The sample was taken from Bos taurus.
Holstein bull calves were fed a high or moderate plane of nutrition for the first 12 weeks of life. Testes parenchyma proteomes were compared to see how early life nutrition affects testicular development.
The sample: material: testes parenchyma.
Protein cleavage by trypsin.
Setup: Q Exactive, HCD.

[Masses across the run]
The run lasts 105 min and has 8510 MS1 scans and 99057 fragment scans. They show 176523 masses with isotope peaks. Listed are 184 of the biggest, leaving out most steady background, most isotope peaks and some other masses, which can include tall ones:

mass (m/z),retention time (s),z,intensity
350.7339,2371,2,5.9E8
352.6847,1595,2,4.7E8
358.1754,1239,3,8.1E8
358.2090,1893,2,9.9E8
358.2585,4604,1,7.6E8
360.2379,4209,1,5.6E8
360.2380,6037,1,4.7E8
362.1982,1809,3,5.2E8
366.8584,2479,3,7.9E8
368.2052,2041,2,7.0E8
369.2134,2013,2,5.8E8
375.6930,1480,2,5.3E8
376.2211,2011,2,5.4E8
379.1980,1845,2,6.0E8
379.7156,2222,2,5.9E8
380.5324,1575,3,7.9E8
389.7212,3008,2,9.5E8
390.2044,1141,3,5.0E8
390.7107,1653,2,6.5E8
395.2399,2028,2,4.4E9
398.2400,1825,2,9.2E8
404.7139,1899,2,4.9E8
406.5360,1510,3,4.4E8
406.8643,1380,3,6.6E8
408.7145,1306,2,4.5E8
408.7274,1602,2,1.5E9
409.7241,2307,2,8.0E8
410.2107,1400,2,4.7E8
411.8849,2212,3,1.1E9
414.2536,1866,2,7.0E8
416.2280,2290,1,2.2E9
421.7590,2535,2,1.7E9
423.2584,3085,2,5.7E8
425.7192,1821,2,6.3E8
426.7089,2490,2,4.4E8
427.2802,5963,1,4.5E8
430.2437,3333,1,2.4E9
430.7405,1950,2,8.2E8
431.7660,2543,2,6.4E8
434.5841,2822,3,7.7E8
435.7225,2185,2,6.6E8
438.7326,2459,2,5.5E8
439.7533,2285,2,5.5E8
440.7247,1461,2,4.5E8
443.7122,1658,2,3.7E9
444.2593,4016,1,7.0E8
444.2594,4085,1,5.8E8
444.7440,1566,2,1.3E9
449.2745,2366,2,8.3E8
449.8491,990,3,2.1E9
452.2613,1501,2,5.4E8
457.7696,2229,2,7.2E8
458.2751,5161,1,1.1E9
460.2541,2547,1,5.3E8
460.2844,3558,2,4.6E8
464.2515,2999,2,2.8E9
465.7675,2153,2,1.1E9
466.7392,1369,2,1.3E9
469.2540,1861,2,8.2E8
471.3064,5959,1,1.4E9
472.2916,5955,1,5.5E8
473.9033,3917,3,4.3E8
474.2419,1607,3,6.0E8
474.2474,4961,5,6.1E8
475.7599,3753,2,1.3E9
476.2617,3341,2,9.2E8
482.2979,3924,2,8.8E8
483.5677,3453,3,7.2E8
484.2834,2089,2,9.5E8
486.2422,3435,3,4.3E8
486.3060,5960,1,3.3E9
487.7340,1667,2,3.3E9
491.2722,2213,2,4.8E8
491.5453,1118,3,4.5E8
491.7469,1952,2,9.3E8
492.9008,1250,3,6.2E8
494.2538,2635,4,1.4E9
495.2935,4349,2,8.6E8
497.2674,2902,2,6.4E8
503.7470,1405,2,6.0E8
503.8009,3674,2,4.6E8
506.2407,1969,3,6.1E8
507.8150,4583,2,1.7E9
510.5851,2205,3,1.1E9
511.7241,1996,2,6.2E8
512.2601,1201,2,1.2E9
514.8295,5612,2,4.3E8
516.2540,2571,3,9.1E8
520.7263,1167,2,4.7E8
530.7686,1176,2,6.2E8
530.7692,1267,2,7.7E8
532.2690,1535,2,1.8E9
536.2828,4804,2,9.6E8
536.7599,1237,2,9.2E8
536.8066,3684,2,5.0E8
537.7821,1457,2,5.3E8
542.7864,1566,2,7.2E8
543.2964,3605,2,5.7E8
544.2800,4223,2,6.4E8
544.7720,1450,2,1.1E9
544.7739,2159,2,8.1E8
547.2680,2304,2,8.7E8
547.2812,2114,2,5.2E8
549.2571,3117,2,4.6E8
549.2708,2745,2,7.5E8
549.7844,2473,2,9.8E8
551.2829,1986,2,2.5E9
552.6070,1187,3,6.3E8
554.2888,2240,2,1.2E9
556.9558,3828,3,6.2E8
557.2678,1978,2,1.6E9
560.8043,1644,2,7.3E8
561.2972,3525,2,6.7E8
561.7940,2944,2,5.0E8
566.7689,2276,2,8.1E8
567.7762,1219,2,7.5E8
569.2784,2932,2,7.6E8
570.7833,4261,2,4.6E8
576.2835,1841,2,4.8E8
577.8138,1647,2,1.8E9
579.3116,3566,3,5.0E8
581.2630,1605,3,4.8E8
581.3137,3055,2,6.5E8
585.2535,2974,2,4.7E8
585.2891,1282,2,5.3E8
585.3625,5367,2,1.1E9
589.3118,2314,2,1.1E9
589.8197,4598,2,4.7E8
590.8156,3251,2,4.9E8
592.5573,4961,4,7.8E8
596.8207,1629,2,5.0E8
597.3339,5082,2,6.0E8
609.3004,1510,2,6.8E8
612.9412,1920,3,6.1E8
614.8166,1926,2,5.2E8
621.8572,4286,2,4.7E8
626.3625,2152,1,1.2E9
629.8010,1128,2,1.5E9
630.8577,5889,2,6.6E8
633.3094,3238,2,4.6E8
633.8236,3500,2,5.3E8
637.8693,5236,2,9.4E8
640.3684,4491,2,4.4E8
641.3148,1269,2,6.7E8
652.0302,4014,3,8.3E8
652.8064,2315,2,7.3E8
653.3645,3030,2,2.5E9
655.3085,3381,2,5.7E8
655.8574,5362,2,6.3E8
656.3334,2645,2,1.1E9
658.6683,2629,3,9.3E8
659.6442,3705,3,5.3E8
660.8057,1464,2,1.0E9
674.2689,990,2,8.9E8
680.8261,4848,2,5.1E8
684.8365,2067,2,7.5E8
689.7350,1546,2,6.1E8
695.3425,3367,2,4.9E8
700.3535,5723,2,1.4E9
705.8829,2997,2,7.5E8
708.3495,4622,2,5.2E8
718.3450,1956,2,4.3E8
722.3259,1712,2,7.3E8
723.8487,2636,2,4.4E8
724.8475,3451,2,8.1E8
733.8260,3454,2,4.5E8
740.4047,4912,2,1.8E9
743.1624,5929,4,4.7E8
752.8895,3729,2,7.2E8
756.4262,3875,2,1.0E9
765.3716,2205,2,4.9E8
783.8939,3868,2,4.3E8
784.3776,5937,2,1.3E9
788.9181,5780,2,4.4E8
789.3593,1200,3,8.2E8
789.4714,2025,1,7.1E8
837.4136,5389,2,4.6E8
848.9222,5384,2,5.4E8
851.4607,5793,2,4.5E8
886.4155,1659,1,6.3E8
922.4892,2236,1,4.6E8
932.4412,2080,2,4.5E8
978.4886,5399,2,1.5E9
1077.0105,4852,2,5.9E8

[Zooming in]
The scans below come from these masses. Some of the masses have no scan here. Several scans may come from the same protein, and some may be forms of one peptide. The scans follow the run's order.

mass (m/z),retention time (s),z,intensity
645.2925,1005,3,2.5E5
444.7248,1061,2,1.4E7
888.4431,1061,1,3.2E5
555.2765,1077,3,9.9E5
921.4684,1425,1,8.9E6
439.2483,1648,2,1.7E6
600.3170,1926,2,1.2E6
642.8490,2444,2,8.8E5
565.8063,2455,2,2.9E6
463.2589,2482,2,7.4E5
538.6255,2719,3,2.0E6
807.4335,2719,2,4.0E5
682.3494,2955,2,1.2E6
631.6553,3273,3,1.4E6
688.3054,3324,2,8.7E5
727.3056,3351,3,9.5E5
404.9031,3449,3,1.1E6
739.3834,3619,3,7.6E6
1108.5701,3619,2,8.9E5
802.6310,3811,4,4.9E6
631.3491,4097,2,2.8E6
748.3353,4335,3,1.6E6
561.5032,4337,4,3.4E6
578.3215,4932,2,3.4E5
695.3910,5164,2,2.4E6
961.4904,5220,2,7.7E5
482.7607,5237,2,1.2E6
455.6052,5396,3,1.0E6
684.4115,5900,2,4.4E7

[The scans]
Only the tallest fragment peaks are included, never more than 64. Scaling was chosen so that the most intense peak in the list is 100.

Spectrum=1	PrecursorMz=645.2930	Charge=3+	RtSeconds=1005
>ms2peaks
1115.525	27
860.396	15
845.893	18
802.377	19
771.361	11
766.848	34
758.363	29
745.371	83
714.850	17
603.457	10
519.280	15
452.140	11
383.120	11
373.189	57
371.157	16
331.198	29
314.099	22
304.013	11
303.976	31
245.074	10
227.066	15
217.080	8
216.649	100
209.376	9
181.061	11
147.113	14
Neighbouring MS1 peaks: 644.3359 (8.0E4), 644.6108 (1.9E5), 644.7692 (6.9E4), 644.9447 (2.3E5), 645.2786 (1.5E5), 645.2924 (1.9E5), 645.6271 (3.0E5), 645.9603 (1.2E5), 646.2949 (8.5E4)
ID: EDSSSGQKPSADPESTPSK 99%
Protein: Regulator of G-protein signaling 3 (RGS3, Q05AT4)
Fragment annotation: {"y1": 147.113, "y3": 331.198, "y5": 519.280, "y7": 745.371, "y7(2+)": 373.189, "y8": 860.396, "y11": 1115.525, "y14(2+)": 714.850, "y15(2+)": 758.363, "b2": 245.074, "b2-H2O": 227.066, "b3-H2O": 314.099, "a2": 217.080, "int. PSAD": 371.157}

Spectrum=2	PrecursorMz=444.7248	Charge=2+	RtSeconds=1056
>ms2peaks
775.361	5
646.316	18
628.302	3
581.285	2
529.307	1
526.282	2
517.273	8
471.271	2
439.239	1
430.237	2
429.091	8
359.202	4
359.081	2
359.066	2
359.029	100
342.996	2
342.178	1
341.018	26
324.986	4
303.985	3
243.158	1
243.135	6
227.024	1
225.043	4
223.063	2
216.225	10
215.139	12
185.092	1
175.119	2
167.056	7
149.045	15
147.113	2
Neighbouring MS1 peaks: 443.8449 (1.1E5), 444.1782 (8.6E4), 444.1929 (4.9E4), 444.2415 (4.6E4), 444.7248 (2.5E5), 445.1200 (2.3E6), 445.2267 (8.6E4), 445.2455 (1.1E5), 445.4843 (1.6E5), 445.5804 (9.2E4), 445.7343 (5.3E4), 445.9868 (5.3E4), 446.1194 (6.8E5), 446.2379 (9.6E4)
ID: LEESAPSR 99%
Protein: NADP-retinol dehydrogenase (RDH11, A0AAA9T8I6)
Fragment annotation: {"y1": 175.119, "y3": 359.202, "y4": 430.237, "y5": 517.273, "y6": 646.316, "y7": 775.361, "b2": 243.135, "y3-NH3": 342.178, "y6-H2O": 628.302, "a2": 215.139}

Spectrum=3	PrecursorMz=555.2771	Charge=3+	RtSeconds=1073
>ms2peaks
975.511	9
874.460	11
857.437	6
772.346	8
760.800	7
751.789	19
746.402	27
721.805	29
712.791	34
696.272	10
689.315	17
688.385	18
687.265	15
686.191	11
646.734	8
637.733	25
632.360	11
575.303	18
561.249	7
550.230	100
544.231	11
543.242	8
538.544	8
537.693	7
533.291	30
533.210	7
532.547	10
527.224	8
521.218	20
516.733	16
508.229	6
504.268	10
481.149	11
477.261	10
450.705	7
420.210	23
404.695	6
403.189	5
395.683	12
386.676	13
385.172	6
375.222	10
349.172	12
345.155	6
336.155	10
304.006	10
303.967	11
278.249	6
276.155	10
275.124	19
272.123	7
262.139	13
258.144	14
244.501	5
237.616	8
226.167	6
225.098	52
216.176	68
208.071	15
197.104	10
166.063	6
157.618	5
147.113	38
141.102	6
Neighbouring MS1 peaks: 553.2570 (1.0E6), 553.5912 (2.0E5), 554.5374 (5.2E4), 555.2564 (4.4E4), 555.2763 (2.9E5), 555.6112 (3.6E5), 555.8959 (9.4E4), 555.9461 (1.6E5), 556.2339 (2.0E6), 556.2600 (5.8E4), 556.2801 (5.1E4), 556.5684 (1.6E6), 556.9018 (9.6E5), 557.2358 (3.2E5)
ID: HHQASQTQNVIASDK 99%
Protein: Zinc transporter ZIP9 (SLC39A9, A0AAA9TDI4)
Fragment annotation: {"y1": 147.113, "y2": 262.139, "y3": 349.172, "y4": 420.210, "y5": 533.291, "y6": 632.360, "y7": 746.402, "y8": 874.460, "y9": 975.511, "b2": 275.124, "b3": 403.189, "b4(2+)": 237.616, "b5": 561.249, "b6": 689.315, "b6(2+)": 345.155, "b7(2+)": 395.683, "b9(2+)": 516.733, "y5-H2O(2+)": 258.144, "y8-NH3": 857.437, "b3-H2O": 385.172, "b5-H2O": 543.242, "b5-NH3": 544.231, "b5-H2O(2+)": 272.123, "b6-H2O(2+)": 336.155, "b7-H2O": 772.346, "b7-H2O(2+)": 386.676, "b8-H2O(2+)": 450.705}

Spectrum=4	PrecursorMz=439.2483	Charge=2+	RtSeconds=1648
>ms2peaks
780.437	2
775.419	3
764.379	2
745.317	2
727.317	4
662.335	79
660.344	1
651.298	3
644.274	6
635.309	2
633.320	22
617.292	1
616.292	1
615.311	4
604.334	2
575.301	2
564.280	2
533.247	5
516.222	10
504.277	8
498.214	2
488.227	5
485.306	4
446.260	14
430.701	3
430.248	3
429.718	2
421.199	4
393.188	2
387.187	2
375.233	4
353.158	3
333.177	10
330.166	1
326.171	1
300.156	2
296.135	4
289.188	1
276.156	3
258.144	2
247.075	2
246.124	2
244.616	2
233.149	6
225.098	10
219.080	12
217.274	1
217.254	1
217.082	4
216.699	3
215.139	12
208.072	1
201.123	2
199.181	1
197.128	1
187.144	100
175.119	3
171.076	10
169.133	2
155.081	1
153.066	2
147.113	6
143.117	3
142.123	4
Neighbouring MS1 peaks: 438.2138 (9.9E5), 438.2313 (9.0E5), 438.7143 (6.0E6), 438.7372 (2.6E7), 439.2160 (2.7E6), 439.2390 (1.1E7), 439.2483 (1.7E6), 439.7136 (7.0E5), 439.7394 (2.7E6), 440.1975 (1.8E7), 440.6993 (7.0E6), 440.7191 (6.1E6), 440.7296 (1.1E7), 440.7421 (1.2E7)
ID: PGTHPVAAK 65%
Protein: Uridine 5'-monophosphate synthase (UMPS, P31754), if the peptide is right
Fragment annotation: {"y1": 147.113, "y3": 289.188, "y5": 485.306, "y8": 780.437, "b2": 155.081, "b4": 393.188, "b7": 660.344, "y2-NH3": 201.123, "p-H2O(2+)": 430.248}

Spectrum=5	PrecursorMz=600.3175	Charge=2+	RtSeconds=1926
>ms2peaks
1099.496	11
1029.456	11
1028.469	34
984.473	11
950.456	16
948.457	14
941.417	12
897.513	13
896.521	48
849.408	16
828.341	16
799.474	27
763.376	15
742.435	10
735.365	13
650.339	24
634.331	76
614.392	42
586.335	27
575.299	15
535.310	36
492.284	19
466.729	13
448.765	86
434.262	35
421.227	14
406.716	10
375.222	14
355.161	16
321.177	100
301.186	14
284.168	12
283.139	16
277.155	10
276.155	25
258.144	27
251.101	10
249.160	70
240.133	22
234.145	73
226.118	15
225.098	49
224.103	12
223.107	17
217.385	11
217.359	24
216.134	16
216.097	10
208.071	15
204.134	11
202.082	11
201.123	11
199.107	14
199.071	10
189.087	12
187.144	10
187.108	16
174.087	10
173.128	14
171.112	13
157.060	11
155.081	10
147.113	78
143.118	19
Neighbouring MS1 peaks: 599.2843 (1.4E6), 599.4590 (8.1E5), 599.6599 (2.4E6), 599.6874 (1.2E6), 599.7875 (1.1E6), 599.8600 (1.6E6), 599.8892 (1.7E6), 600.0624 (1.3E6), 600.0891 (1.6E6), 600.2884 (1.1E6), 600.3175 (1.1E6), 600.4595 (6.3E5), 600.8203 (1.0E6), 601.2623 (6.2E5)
ID: ESSPGQGPLISK 99%
Protein: Regulator of G-protein signaling 3 (RGS3, Q05AT4)
Fragment annotation: {"y1": 147.113, "y2": 234.145, "y6": 614.392, "y7": 742.435, "y8": 799.474, "y9": 896.521, "y9(2+)": 448.765, "y10(2+)": 492.284, "y2-H2O": 216.134, "b2-H2O": 199.071, "a2": 189.087, "int. PGQ": 283.139}

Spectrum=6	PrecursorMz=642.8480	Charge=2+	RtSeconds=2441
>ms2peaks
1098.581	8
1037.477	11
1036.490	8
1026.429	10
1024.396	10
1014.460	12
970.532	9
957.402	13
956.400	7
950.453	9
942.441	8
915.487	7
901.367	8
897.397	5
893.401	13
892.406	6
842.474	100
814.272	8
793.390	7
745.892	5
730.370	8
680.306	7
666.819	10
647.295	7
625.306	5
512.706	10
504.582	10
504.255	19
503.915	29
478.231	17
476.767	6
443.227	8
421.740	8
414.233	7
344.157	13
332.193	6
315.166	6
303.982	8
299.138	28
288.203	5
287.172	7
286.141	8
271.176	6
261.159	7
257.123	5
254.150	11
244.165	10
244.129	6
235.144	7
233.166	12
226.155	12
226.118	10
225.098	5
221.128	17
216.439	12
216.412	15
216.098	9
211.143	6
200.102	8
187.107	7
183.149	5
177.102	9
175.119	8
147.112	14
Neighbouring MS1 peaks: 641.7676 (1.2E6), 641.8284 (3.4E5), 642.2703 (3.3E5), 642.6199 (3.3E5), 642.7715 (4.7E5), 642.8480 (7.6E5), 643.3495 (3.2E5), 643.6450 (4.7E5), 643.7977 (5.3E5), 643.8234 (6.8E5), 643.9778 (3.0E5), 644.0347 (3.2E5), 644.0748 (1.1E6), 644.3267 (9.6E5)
ID: VSGAQPQISEIR 99%
Protein: Rho GTPase activating protein 4 (ARHGAP4, A0A3Q1MFN1)
Fragment annotation: {"y1": 175.119, "y2": 288.203, "y7": 842.474, "y7(2+)": 421.740, "y8": 970.532, "y10": 1098.581, "b2": 187.107, "b3": 244.129, "b4": 315.166, "b5": 443.227, "y2-NH3": 271.176, "y8-H2O(2+)": 476.767, "b3-H2O": 226.118, "a4": 287.172, "int. SGA": 216.098, "int. GAQ": 257.123, "int. SGAQ": 344.157}

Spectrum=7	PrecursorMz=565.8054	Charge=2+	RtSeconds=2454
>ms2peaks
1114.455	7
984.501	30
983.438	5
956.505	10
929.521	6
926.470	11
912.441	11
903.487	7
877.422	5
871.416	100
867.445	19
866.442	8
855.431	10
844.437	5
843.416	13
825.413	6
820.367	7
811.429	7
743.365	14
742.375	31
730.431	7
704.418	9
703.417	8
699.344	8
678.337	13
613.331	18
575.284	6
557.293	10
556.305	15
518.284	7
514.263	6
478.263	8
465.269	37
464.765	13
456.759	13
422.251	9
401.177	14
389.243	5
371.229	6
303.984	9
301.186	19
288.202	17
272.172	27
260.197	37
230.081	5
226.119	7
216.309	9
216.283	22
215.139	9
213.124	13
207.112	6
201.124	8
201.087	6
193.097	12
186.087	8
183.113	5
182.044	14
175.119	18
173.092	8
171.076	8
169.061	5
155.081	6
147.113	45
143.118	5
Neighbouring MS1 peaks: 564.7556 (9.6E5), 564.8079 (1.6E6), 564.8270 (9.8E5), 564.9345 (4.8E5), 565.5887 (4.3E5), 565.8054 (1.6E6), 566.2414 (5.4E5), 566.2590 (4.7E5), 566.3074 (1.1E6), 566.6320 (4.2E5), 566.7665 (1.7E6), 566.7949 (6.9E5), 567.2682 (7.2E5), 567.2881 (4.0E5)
ID: REDLVEEIK 99%
Protein: Histidine--tRNA ligase, cytoplasmic (HARS1, Q2KI84)
Fragment annotation: {"y1": 147.113, "y2": 260.197, "y3": 389.243, "y4": 518.284, "y6": 730.431, "b3": 401.177, "b4": 514.263, "b5": 613.331, "b6": 742.375, "b7": 871.416, "b8": 984.501, "y3-H2O": 371.229, "a7": 843.416, "a8": 956.505, "p-NH3(2+)": 557.293}

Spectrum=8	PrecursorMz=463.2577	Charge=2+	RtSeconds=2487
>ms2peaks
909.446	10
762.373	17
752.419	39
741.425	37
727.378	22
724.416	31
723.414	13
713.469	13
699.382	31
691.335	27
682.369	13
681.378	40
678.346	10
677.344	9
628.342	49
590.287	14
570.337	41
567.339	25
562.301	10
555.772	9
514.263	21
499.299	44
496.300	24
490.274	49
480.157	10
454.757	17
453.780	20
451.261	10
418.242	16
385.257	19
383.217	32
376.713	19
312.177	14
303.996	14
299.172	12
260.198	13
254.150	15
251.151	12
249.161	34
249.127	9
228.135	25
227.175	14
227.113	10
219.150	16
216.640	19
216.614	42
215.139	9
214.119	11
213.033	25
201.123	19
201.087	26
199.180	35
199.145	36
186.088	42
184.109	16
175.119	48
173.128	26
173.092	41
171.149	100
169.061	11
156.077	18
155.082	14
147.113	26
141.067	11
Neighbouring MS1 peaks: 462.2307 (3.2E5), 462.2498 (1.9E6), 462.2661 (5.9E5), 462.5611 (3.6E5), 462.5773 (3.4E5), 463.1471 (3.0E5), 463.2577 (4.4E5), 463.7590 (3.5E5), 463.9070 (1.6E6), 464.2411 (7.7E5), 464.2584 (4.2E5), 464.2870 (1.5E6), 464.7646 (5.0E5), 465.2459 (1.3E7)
ID: VVNVSSLAH 55%
Protein: NADP-retinol dehydrogenase (RDH11, A0AAA9T8I6), if the peptide is right
Fragment annotation: {"y1": 156.077, "y2": 227.113, "y4(2+)": 214.119, "y5": 514.263, "y7": 727.378, "b2": 199.145, "a2": 171.149}

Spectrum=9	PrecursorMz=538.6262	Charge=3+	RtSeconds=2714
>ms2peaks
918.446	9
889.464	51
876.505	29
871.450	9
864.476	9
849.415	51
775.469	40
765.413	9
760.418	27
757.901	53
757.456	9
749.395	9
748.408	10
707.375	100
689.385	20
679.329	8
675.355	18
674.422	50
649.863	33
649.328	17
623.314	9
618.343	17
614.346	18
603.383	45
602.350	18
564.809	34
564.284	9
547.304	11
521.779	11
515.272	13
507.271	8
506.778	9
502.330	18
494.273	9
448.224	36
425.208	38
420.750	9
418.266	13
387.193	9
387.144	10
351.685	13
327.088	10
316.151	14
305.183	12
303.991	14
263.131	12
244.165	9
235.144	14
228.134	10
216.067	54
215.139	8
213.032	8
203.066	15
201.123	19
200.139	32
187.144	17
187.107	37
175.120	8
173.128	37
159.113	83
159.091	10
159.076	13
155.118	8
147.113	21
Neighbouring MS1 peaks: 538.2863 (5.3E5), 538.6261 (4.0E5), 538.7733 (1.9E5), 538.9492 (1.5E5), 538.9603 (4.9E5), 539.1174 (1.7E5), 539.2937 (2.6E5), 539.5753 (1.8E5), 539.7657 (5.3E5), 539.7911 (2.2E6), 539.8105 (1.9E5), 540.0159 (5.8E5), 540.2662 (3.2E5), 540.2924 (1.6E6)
ID: VTDAVVLVDREQGGR 99%
Protein: Uridine 5'-monophosphate synthase (UMPS, P31754)
Fragment annotation: {"y1": 175.120, "y6(2+)": 351.685, "y9(2+)": 515.272, "y10(2+)": 564.809, "y11(2+)": 614.346, "y12(2+)": 649.863, "y13(2+)": 707.375, "y14(2+)": 757.901, "b2": 201.123, "b3": 316.151, "b4": 387.193, "y14-NH3(2+)": 749.395, "a2": 173.128}
Apparently also in the isolation window: SVEAAAELSAK, 2+, precursor 538.29. Ions: y1 147.113, b2 187.107, y3 305.183, y4 418.266, y6 618.343, y7 689.385, y8 760.418, y9 889.464

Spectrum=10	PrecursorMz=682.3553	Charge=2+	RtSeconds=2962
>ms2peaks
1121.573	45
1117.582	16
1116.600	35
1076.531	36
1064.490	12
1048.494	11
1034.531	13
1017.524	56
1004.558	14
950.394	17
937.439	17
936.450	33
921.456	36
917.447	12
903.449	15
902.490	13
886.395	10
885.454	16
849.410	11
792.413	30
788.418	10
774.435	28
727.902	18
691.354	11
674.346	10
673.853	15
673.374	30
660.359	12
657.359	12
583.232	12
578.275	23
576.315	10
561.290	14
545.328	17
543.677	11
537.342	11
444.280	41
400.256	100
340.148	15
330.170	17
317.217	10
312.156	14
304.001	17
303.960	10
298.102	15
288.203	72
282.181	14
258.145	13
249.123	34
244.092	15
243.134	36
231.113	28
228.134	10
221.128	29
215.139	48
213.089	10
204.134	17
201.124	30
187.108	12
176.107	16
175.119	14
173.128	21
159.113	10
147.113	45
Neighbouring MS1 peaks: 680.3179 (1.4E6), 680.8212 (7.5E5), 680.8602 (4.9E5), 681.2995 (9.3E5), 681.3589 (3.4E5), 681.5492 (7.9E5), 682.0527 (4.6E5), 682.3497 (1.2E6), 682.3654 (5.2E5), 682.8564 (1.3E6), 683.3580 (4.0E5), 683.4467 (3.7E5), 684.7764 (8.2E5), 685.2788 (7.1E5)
ID: LESLETLSSEQK 90%
Protein: WD repeat-containing protein 35 (WDR35, A0A3Q1LWP8)
Fragment annotation: {"y1": 147.113, "y5": 578.275, "y6": 691.354, "y7": 792.413, "y8": 921.456, "y9": 1034.531, "y10": 1121.573, "y10(2+)": 561.290, "b2": 243.134, "b3": 330.170, "y2-NH3": 258.145, "y6-NH3": 674.346, "y8-H2O": 903.449, "y9-NH3": 1017.524, "b3-H2O": 312.156, "a2": 215.139}

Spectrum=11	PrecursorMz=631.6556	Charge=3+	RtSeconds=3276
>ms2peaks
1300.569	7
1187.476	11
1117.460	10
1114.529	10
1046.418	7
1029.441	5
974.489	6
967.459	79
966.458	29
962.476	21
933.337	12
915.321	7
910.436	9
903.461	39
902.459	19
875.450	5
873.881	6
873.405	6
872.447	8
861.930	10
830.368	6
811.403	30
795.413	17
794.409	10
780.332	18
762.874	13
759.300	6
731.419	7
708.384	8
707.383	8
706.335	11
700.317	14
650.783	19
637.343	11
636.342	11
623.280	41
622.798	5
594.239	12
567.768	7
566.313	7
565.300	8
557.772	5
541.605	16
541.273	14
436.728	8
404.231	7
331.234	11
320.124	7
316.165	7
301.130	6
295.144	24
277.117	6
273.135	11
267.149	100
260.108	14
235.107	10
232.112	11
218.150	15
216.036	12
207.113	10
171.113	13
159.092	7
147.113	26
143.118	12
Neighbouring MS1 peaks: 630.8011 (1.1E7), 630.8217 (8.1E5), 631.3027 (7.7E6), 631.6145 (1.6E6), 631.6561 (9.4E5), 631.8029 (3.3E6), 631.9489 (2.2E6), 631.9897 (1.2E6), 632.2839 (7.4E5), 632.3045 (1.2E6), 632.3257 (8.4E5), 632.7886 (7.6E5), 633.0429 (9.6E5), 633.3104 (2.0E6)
ID: AVTPLGRPDAEYFNSQK 90%
Protein: BoLa class II histocompatibility antigen, DQB*0101 beta chain (BoLA-DQB, Q9TVC8)
Fragment annotation: {"y1": 147.113, "y12(2+)": 706.335, "y13(2+)": 762.874, "y14(2+)": 811.403, "y14(3+)": 541.273, "y15(2+)": 861.930, "b2": 171.113, "y16-H2O(2+)": 902.459, "a2": 143.118, "y14(3+) iso1": 541.605}
Apparently also in the isolation window: FFGDSAASM[+15.9949]AIK, 2+, precursor 630.80. Ions: b2 295.144, y3 331.234, y5 565.300, y6 636.342, y8 794.409, y10 966.458

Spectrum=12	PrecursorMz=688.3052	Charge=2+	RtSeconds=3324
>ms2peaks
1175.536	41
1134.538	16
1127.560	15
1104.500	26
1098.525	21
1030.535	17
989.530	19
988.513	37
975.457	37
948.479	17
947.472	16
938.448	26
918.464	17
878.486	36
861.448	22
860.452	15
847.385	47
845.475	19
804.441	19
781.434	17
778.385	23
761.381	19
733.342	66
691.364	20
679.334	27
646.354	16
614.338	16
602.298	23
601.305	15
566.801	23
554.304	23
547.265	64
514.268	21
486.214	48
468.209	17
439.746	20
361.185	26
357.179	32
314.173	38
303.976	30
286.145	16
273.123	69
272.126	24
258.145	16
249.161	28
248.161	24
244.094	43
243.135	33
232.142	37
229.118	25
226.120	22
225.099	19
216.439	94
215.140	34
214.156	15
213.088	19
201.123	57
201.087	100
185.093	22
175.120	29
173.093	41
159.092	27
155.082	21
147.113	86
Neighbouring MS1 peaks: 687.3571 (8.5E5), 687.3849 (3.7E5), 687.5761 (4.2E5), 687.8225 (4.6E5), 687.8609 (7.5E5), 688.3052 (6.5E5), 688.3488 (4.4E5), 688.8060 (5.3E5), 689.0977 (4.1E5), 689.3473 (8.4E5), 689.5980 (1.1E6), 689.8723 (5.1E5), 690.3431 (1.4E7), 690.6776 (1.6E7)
ID: AEAEQNWWEGR 99%
Protein: Proto-oncogene vav (VAV1, Q08DN7)
Fragment annotation: {"y1": 175.120, "y2": 232.142, "y3": 361.185, "y4": 547.265, "y5": 733.342, "y6": 847.385, "y7": 975.457, "y8": 1104.500, "y9": 1175.536, "b2": 201.087, "b3": 272.126, "a2": 173.093, "immonium W": 159.092}

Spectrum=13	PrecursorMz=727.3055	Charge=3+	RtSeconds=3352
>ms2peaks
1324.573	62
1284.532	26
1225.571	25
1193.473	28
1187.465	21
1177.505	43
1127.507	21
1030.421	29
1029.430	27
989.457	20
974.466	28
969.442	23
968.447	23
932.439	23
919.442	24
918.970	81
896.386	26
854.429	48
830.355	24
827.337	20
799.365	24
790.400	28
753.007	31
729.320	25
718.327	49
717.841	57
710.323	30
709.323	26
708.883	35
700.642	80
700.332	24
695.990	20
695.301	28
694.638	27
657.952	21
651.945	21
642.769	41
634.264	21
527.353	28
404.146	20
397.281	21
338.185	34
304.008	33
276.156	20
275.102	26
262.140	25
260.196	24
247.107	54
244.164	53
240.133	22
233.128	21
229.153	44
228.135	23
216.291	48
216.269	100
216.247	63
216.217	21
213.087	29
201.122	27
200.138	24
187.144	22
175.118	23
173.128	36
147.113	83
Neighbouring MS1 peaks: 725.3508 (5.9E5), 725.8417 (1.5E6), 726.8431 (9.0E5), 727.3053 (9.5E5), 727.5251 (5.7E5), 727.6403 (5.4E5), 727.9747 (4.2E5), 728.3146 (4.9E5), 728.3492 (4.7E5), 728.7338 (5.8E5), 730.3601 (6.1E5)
ID: VEDYEPYPDDGTGYGDYPK 90%
Protein: NADH dehydrogenase [ubiquinone] 1 beta subcomplex subunit 8, mitochondrial (NDUFB8, Q02372)
Fragment annotation: {"y1": 147.113, "y2": 244.164, "y7": 799.365, "y11": 1187.465, "y12": 1284.532, "y12(2+)": 642.769, "y12-NH3(2+)": 634.264, "a2": 201.122}

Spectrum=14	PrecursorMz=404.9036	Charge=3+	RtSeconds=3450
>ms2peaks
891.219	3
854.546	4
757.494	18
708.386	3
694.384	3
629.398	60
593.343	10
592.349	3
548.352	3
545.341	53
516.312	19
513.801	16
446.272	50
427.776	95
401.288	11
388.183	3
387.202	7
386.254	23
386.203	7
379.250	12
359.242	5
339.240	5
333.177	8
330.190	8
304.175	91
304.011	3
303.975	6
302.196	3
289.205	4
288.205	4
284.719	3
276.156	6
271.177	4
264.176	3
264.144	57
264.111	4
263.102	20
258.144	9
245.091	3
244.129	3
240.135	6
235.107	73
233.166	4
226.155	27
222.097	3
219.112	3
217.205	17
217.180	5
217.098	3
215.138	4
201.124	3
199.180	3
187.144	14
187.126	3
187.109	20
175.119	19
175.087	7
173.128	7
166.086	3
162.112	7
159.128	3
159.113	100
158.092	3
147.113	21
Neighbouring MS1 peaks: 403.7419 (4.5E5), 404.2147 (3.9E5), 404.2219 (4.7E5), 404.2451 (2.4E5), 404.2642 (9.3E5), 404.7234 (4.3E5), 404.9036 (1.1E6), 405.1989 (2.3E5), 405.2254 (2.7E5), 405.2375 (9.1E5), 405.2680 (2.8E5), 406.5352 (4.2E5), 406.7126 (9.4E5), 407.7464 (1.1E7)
ID: SVGDPKIDLLR 99%
Protein: SCARB2 protein (SCARB2, A6QQP4)
Fragment annotation: {"y1": 175.119, "y2": 288.205, "y3": 401.288, "y4": 516.312, "y5": 629.398, "y6": 757.494, "y6(2+)": 379.250, "y7": 854.546, "y7(2+)": 427.776, "y9(2+)": 513.801, "b2": 187.109, "b3": 244.129, "y1-NH3": 158.092, "y2-NH3": 271.177, "a2": 159.113, "int. PKI": 339.240}

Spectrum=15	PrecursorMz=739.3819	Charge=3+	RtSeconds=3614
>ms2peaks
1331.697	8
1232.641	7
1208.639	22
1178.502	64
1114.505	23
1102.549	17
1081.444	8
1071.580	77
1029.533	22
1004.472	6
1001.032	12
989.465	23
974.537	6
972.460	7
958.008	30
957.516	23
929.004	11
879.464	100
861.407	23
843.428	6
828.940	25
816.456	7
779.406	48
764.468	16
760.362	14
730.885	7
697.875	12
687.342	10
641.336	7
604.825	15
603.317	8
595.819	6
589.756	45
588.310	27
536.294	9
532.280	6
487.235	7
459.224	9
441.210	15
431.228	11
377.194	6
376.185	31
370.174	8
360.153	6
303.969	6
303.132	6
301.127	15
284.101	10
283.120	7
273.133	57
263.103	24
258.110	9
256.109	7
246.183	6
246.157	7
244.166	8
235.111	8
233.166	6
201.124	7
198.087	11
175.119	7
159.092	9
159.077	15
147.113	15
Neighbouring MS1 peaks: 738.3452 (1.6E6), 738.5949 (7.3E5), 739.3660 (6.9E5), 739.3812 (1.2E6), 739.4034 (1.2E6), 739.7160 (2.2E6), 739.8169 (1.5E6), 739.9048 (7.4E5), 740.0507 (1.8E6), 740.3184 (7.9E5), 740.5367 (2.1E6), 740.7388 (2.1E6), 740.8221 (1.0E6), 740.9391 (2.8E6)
ID: ASGSGVTVYSVHPGTVNSELVR 99%
Protein: NADP-retinol dehydrogenase (RDH11, A0AAA9T8I6)
Fragment annotation: {"y1": 175.119, "y7": 816.456, "y9": 974.537, "y10": 1071.580, "y10(2+)": 536.294, "y11": 1208.639, "y11(2+)": 604.825, "y13(2+)": 697.875, "y14(2+)": 779.406, "y15(2+)": 828.940, "y16(2+)": 879.464, "y17(2+)": 929.004, "y18(2+)": 957.516, "y19(2+)": 1001.032, "y20(2+)": 1029.533, "b2": 159.077, "b4": 303.132, "b5": 360.153, "b6": 459.224, "y11-H2O(2+)": 595.819, "b3-H2O": 198.087, "b6-H2O": 441.210, "a6": 431.228, "int. VT": 201.124, "int. YSVH": 487.235}
Apparently also in the isolation window: DFIIQTGDPTGTGR, 2+, precursor 739.37. Ions: b2 263.103, b3 376.185, y6 588.310, y8 760.362, y9 861.407, y10 989.465, y11 1102.549

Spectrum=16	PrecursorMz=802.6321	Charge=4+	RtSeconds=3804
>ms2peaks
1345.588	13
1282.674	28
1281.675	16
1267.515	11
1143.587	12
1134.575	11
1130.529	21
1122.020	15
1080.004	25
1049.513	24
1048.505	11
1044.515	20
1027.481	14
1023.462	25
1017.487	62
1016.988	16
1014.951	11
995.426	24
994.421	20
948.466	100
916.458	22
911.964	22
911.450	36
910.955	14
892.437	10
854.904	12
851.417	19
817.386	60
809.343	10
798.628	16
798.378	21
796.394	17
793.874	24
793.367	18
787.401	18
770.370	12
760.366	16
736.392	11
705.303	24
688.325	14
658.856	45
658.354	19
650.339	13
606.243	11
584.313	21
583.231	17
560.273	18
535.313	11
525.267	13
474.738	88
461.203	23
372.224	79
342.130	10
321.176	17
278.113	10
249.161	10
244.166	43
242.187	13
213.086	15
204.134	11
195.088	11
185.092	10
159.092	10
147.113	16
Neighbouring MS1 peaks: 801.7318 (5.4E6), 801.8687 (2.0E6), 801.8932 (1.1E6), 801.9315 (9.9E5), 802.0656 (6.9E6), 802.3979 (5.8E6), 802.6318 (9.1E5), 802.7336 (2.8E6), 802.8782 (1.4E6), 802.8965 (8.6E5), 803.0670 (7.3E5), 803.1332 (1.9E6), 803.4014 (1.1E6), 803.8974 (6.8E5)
ID: unassigned

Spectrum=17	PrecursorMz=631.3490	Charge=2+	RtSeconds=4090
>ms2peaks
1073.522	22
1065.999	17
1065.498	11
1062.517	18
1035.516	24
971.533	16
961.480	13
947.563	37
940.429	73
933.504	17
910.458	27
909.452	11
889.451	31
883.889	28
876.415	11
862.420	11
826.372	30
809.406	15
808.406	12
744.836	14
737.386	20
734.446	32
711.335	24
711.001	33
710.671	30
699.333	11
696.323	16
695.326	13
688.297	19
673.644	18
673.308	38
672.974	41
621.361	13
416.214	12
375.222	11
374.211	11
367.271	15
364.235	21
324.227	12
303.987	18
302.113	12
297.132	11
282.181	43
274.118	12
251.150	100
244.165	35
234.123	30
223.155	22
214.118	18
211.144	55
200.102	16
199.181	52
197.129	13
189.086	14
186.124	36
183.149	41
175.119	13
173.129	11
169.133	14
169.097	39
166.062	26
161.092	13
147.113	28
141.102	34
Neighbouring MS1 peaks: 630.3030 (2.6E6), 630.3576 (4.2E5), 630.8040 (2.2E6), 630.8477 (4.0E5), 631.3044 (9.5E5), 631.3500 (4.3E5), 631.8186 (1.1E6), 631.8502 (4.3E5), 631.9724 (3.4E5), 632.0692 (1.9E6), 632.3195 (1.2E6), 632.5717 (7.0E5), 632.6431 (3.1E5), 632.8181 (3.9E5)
ID: not identified

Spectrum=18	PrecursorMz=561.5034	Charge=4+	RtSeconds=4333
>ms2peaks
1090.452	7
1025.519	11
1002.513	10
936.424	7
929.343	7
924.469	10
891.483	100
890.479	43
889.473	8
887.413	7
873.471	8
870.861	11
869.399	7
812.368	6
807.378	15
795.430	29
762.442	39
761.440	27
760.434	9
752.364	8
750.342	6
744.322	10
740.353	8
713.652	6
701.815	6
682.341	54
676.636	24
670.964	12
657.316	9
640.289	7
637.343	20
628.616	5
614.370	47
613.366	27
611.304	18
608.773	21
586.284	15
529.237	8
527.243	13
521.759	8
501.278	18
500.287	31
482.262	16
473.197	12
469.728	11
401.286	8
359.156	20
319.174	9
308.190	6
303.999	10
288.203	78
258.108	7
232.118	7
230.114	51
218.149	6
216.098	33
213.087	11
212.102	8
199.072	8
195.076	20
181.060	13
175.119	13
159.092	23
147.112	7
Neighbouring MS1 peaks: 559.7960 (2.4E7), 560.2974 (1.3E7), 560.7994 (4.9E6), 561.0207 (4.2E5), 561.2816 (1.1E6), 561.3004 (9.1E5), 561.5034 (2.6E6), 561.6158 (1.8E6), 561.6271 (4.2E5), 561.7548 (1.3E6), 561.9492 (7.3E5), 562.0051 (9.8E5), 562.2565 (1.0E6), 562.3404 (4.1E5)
ID: SQQERDPWYDWDHPDLR 99%
Protein: NADH dehydrogenase [ubiquinone] 1 beta subcomplex subunit 8, mitochondrial (NDUFB8, Q02372)
Fragment annotation: {"y1": 175.119, "y2": 288.203, "y4": 500.287, "y5": 637.343, "y5(2+)": 319.174, "y6": 752.364, "y7(2+)": 469.728, "y8(2+)": 527.243, "y9(2+)": 608.773, "y10(2+)": 701.815, "y11(2+)": 750.342, "y15(3+)": 676.636, "b2": 216.098, "b4": 473.197, "b6": 744.322, "b2-NH3": 199.072, "int. QERD": 529.237, "immonium W": 159.092}

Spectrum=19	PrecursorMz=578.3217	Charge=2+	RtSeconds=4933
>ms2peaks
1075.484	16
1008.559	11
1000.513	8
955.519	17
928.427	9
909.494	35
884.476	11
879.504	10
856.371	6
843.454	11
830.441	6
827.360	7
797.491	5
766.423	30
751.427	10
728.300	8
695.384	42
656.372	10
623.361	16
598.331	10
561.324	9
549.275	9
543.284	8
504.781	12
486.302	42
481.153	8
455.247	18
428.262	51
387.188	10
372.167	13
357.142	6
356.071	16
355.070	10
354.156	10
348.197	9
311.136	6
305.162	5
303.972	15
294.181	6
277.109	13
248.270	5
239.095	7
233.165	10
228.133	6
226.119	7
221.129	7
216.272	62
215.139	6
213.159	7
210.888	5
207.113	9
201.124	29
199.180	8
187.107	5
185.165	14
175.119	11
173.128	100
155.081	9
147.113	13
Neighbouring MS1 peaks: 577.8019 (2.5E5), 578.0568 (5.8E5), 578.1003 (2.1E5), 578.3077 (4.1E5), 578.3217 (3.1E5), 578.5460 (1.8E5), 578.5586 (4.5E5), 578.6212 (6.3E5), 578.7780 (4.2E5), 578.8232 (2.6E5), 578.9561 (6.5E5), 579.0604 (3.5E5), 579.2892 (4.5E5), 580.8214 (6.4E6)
ID: SLADILDPGVR 99%
Protein: Shroom family member 2 (SHROOM2, F1MCL7)
Fragment annotation: {"y1": 175.119, "y4": 428.262, "y5": 543.284, "y6": 656.372, "y8": 884.476, "y9": 955.519, "b2": 201.124, "b4": 387.188, "a2": 173.128}
Apparently also in the isolation window: SISFHPSGDFILVGTQHPTLR, 4+, precursor 578.06. Ions: y4 486.302, y5 623.361, y8 909.494, y9 1008.559, b10 1075.484

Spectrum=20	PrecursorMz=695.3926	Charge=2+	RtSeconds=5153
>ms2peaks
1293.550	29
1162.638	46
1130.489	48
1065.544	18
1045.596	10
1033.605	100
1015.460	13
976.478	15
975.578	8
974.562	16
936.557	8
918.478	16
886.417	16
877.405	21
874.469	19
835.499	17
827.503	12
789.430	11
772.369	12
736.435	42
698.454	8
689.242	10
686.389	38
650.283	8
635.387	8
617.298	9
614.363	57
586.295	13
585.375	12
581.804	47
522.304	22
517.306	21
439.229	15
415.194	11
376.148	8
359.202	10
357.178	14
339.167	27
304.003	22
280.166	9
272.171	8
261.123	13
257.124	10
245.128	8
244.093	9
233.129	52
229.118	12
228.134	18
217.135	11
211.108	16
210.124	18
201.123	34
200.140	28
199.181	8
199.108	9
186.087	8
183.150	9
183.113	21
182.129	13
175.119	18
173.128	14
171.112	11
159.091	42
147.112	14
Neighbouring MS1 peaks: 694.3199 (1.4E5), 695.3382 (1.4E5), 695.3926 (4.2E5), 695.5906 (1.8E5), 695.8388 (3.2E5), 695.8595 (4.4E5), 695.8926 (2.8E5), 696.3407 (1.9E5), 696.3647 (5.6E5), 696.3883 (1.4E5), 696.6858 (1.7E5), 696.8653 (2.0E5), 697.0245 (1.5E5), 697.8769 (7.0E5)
ID: QVEPTVTIFLSR 99%
Protein: BoLa class II histocompatibility antigen, DQB*0101 beta chain (BoLA-DQB, Q9TVC8)
Fragment annotation: {"y1": 175.119, "y4": 522.304, "y5": 635.387, "y6": 736.435, "y7": 835.499, "y8": 936.557, "y9": 1033.605, "y9(2+)": 517.306, "y10": 1162.638, "b2": 228.134, "b3": 357.178, "b2-H2O": 210.124, "b2-NH3": 211.108, "b3-H2O": 339.167, "a2": 200.140, "p-H2O(2+)": 686.389}

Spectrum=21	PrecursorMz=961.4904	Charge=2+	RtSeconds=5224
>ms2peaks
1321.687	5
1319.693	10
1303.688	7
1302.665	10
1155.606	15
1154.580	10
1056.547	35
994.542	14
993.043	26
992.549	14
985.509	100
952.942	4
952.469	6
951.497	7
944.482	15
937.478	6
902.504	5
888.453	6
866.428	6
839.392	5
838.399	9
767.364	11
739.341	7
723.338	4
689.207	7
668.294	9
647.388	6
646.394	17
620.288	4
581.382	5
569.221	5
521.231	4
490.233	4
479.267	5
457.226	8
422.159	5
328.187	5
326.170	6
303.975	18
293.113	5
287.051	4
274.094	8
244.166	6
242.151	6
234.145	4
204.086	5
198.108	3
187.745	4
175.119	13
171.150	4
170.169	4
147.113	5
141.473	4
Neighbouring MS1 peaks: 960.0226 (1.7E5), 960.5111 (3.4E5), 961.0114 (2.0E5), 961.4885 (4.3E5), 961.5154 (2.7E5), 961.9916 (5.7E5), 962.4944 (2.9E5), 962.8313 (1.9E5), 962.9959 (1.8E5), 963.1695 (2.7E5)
ID: VVEEYFVAPPGNISWSK 99%
Protein: Glutamyl-tRNA(Gln) amidotransferase subunit C, mitochondrial (GATC, Q2KIF1)
Fragment annotation: {"y1": 147.113, "y2": 234.145, "y8": 888.453, "y9": 985.509, "y10": 1056.547, "y11": 1155.606, "y12": 1302.665, "b3": 328.187, "b4": 457.226, "b5": 620.288, "b6": 767.364, "b7": 866.428, "b8": 937.478, "y4-NH3": 490.233, "a2": 171.150, "p-H2O(2+)": 952.469, "int. EY": 293.113, "int. EEYF": 569.221}

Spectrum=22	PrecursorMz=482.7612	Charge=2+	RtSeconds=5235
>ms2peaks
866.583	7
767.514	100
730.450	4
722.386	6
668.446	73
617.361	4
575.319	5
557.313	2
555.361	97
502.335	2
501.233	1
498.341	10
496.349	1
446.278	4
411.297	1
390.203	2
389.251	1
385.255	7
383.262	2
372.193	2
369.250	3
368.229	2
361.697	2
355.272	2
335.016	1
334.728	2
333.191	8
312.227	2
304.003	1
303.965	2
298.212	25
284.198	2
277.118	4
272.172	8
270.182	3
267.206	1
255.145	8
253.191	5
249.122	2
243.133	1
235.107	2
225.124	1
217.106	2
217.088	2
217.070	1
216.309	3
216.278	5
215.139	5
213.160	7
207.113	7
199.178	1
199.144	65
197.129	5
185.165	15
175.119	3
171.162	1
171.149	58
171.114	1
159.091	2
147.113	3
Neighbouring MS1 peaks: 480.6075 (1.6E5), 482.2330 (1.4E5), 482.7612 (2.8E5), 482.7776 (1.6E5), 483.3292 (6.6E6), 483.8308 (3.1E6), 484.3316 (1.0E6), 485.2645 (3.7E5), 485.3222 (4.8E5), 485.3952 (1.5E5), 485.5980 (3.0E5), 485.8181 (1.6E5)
ID: ELFEIWK 90%
Protein: Large ribosomal subunit protein mL44 (MRPL44, Q2KIS2)
Fragment annotation: {"y1": 147.113, "y2": 333.191, "y3": 446.278, "y4": 575.319, "y5": 722.386, "y5(2+)": 361.697, "b2": 243.133, "b3": 390.203, "y4-H2O": 557.313, "b2-H2O": 225.124, "b3-H2O": 372.193, "b4-H2O": 501.233, "a2": 215.139, "immonium W": 159.091}
Apparently also in the isolation window: VVVLGLLPR, 2+, precursor 483.33. Ions: y1 175.119, b2 199.144, y2 272.172, b3 298.212, y3 385.255, b4 411.297, y4 498.341, y5 555.361, y6 668.446, y7 767.514, y8 866.583

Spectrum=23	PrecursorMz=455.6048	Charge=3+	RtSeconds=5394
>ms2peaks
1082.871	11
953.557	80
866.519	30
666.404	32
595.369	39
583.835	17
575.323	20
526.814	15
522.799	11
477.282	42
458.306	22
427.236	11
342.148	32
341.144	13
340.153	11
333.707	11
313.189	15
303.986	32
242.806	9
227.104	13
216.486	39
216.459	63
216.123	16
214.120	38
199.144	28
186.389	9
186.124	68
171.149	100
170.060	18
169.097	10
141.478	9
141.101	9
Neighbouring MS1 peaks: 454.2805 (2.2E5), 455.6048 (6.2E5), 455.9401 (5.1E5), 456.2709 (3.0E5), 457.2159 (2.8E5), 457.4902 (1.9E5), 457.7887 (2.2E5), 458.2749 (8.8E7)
ID: VVNVSSLAHLLGR 99%
Protein: NADP-retinol dehydrogenase (RDH11, A0AAA9T8I6)
Fragment annotation: {"y4": 458.306, "y5": 595.369, "y6": 666.404, "y6(2+)": 333.707, "y8": 866.519, "y9": 953.557, "y9(2+)": 477.282, "y10(2+)": 526.814, "y11(2+)": 583.835, "b2": 199.144, "b3": 313.189, "y11-NH3(2+)": 575.323, "a2": 171.149, "int. VN-CO": 186.124, "int. VN": 214.120}

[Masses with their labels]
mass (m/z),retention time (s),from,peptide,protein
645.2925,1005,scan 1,EDSSSGQKPSADPESTPSK,RGS3
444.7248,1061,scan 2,LEESAPSR,RDH11
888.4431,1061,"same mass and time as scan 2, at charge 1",LEESAPSR,RDH11
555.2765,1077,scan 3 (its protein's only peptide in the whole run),HHQASQTQNVIASDK,SLC39A9 (rests on one peptide)
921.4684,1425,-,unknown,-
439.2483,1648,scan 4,PGTHPVAAK (uncertain),"UMPS, if the peptide is right"
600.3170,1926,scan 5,ESSPGQGPLISK,RGS3
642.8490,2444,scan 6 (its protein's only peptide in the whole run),VSGAQPQISEIR,ARHGAP4 (rests on one peptide)
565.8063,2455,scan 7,REDLVEEIK,HARS1
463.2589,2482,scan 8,VVNVSSLAH (uncertain),"RDH11, if the peptide is right"
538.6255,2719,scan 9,VTDAVVLVDREQGGR,UMPS
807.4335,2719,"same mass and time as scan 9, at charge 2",VTDAVVLVDREQGGR,UMPS
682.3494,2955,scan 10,LESLETLSSEQK,WDR35
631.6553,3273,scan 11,AVTPLGRPDAEYFNSQK,BoLA-DQB
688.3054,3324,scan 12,AEAEQNWWEGR,VAV1
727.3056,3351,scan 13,VEDYEPYPDDGTGYGDYPK,NDUFB8
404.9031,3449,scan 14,SVGDPKIDLLR,SCARB2
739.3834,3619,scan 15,ASGSGVTVYSVHPGTVNSELVR,RDH11
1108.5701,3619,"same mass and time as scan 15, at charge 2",ASGSGVTVYSVHPGTVNSELVR,RDH11
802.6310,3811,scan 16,unknown,-
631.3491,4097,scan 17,unknown,-
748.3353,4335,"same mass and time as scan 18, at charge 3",SQQERDPWYDWDHPDLR,NDUFB8
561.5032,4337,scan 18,SQQERDPWYDWDHPDLR,NDUFB8
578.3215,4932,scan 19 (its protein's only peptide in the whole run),SLADILDPGVR,SHROOM2 (rests on one peptide)
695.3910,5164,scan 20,QVEPTVTIFLSR,BoLA-DQB
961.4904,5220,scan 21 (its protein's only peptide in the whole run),VVEEYFVAPPGNISWSK,GATC (rests on one peptide)
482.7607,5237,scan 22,ELFEIWK,MRPL44
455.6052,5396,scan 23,VVNVSSLAHLLGR,RDH11
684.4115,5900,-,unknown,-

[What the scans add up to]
- Scans 1 and 5: 2 peptides of Regulator of G-protein signaling 3 (RGS3, Q05AT4). These scans cover residues 445-463 and 506-517 of its 850 residues.
- Scans 2, 15 and 23: 3 peptides of NADP-retinol dehydrogenase (RDH11, A0AAA9T8I6). These scans cover residues 281-301 and 339-360 of its 459 residues. Scan 8 may belong here too.
- Scans 11 and 20: 2 peptides of BoLa class II histocompatibility antigen, DQB*0101 beta chain (BoLA-DQB, Q9TVC8). These scans cover residues 81-97 and 126-137 of its 261 residues.
- Scans 13 and 18: 2 peptides of NADH dehydrogenase [ubiquinone] 1 beta subcomplex subunit 8, mitochondrial (NDUFB8, Q02372). These scans cover residues 59-77 and 82-98 of its 186 residues.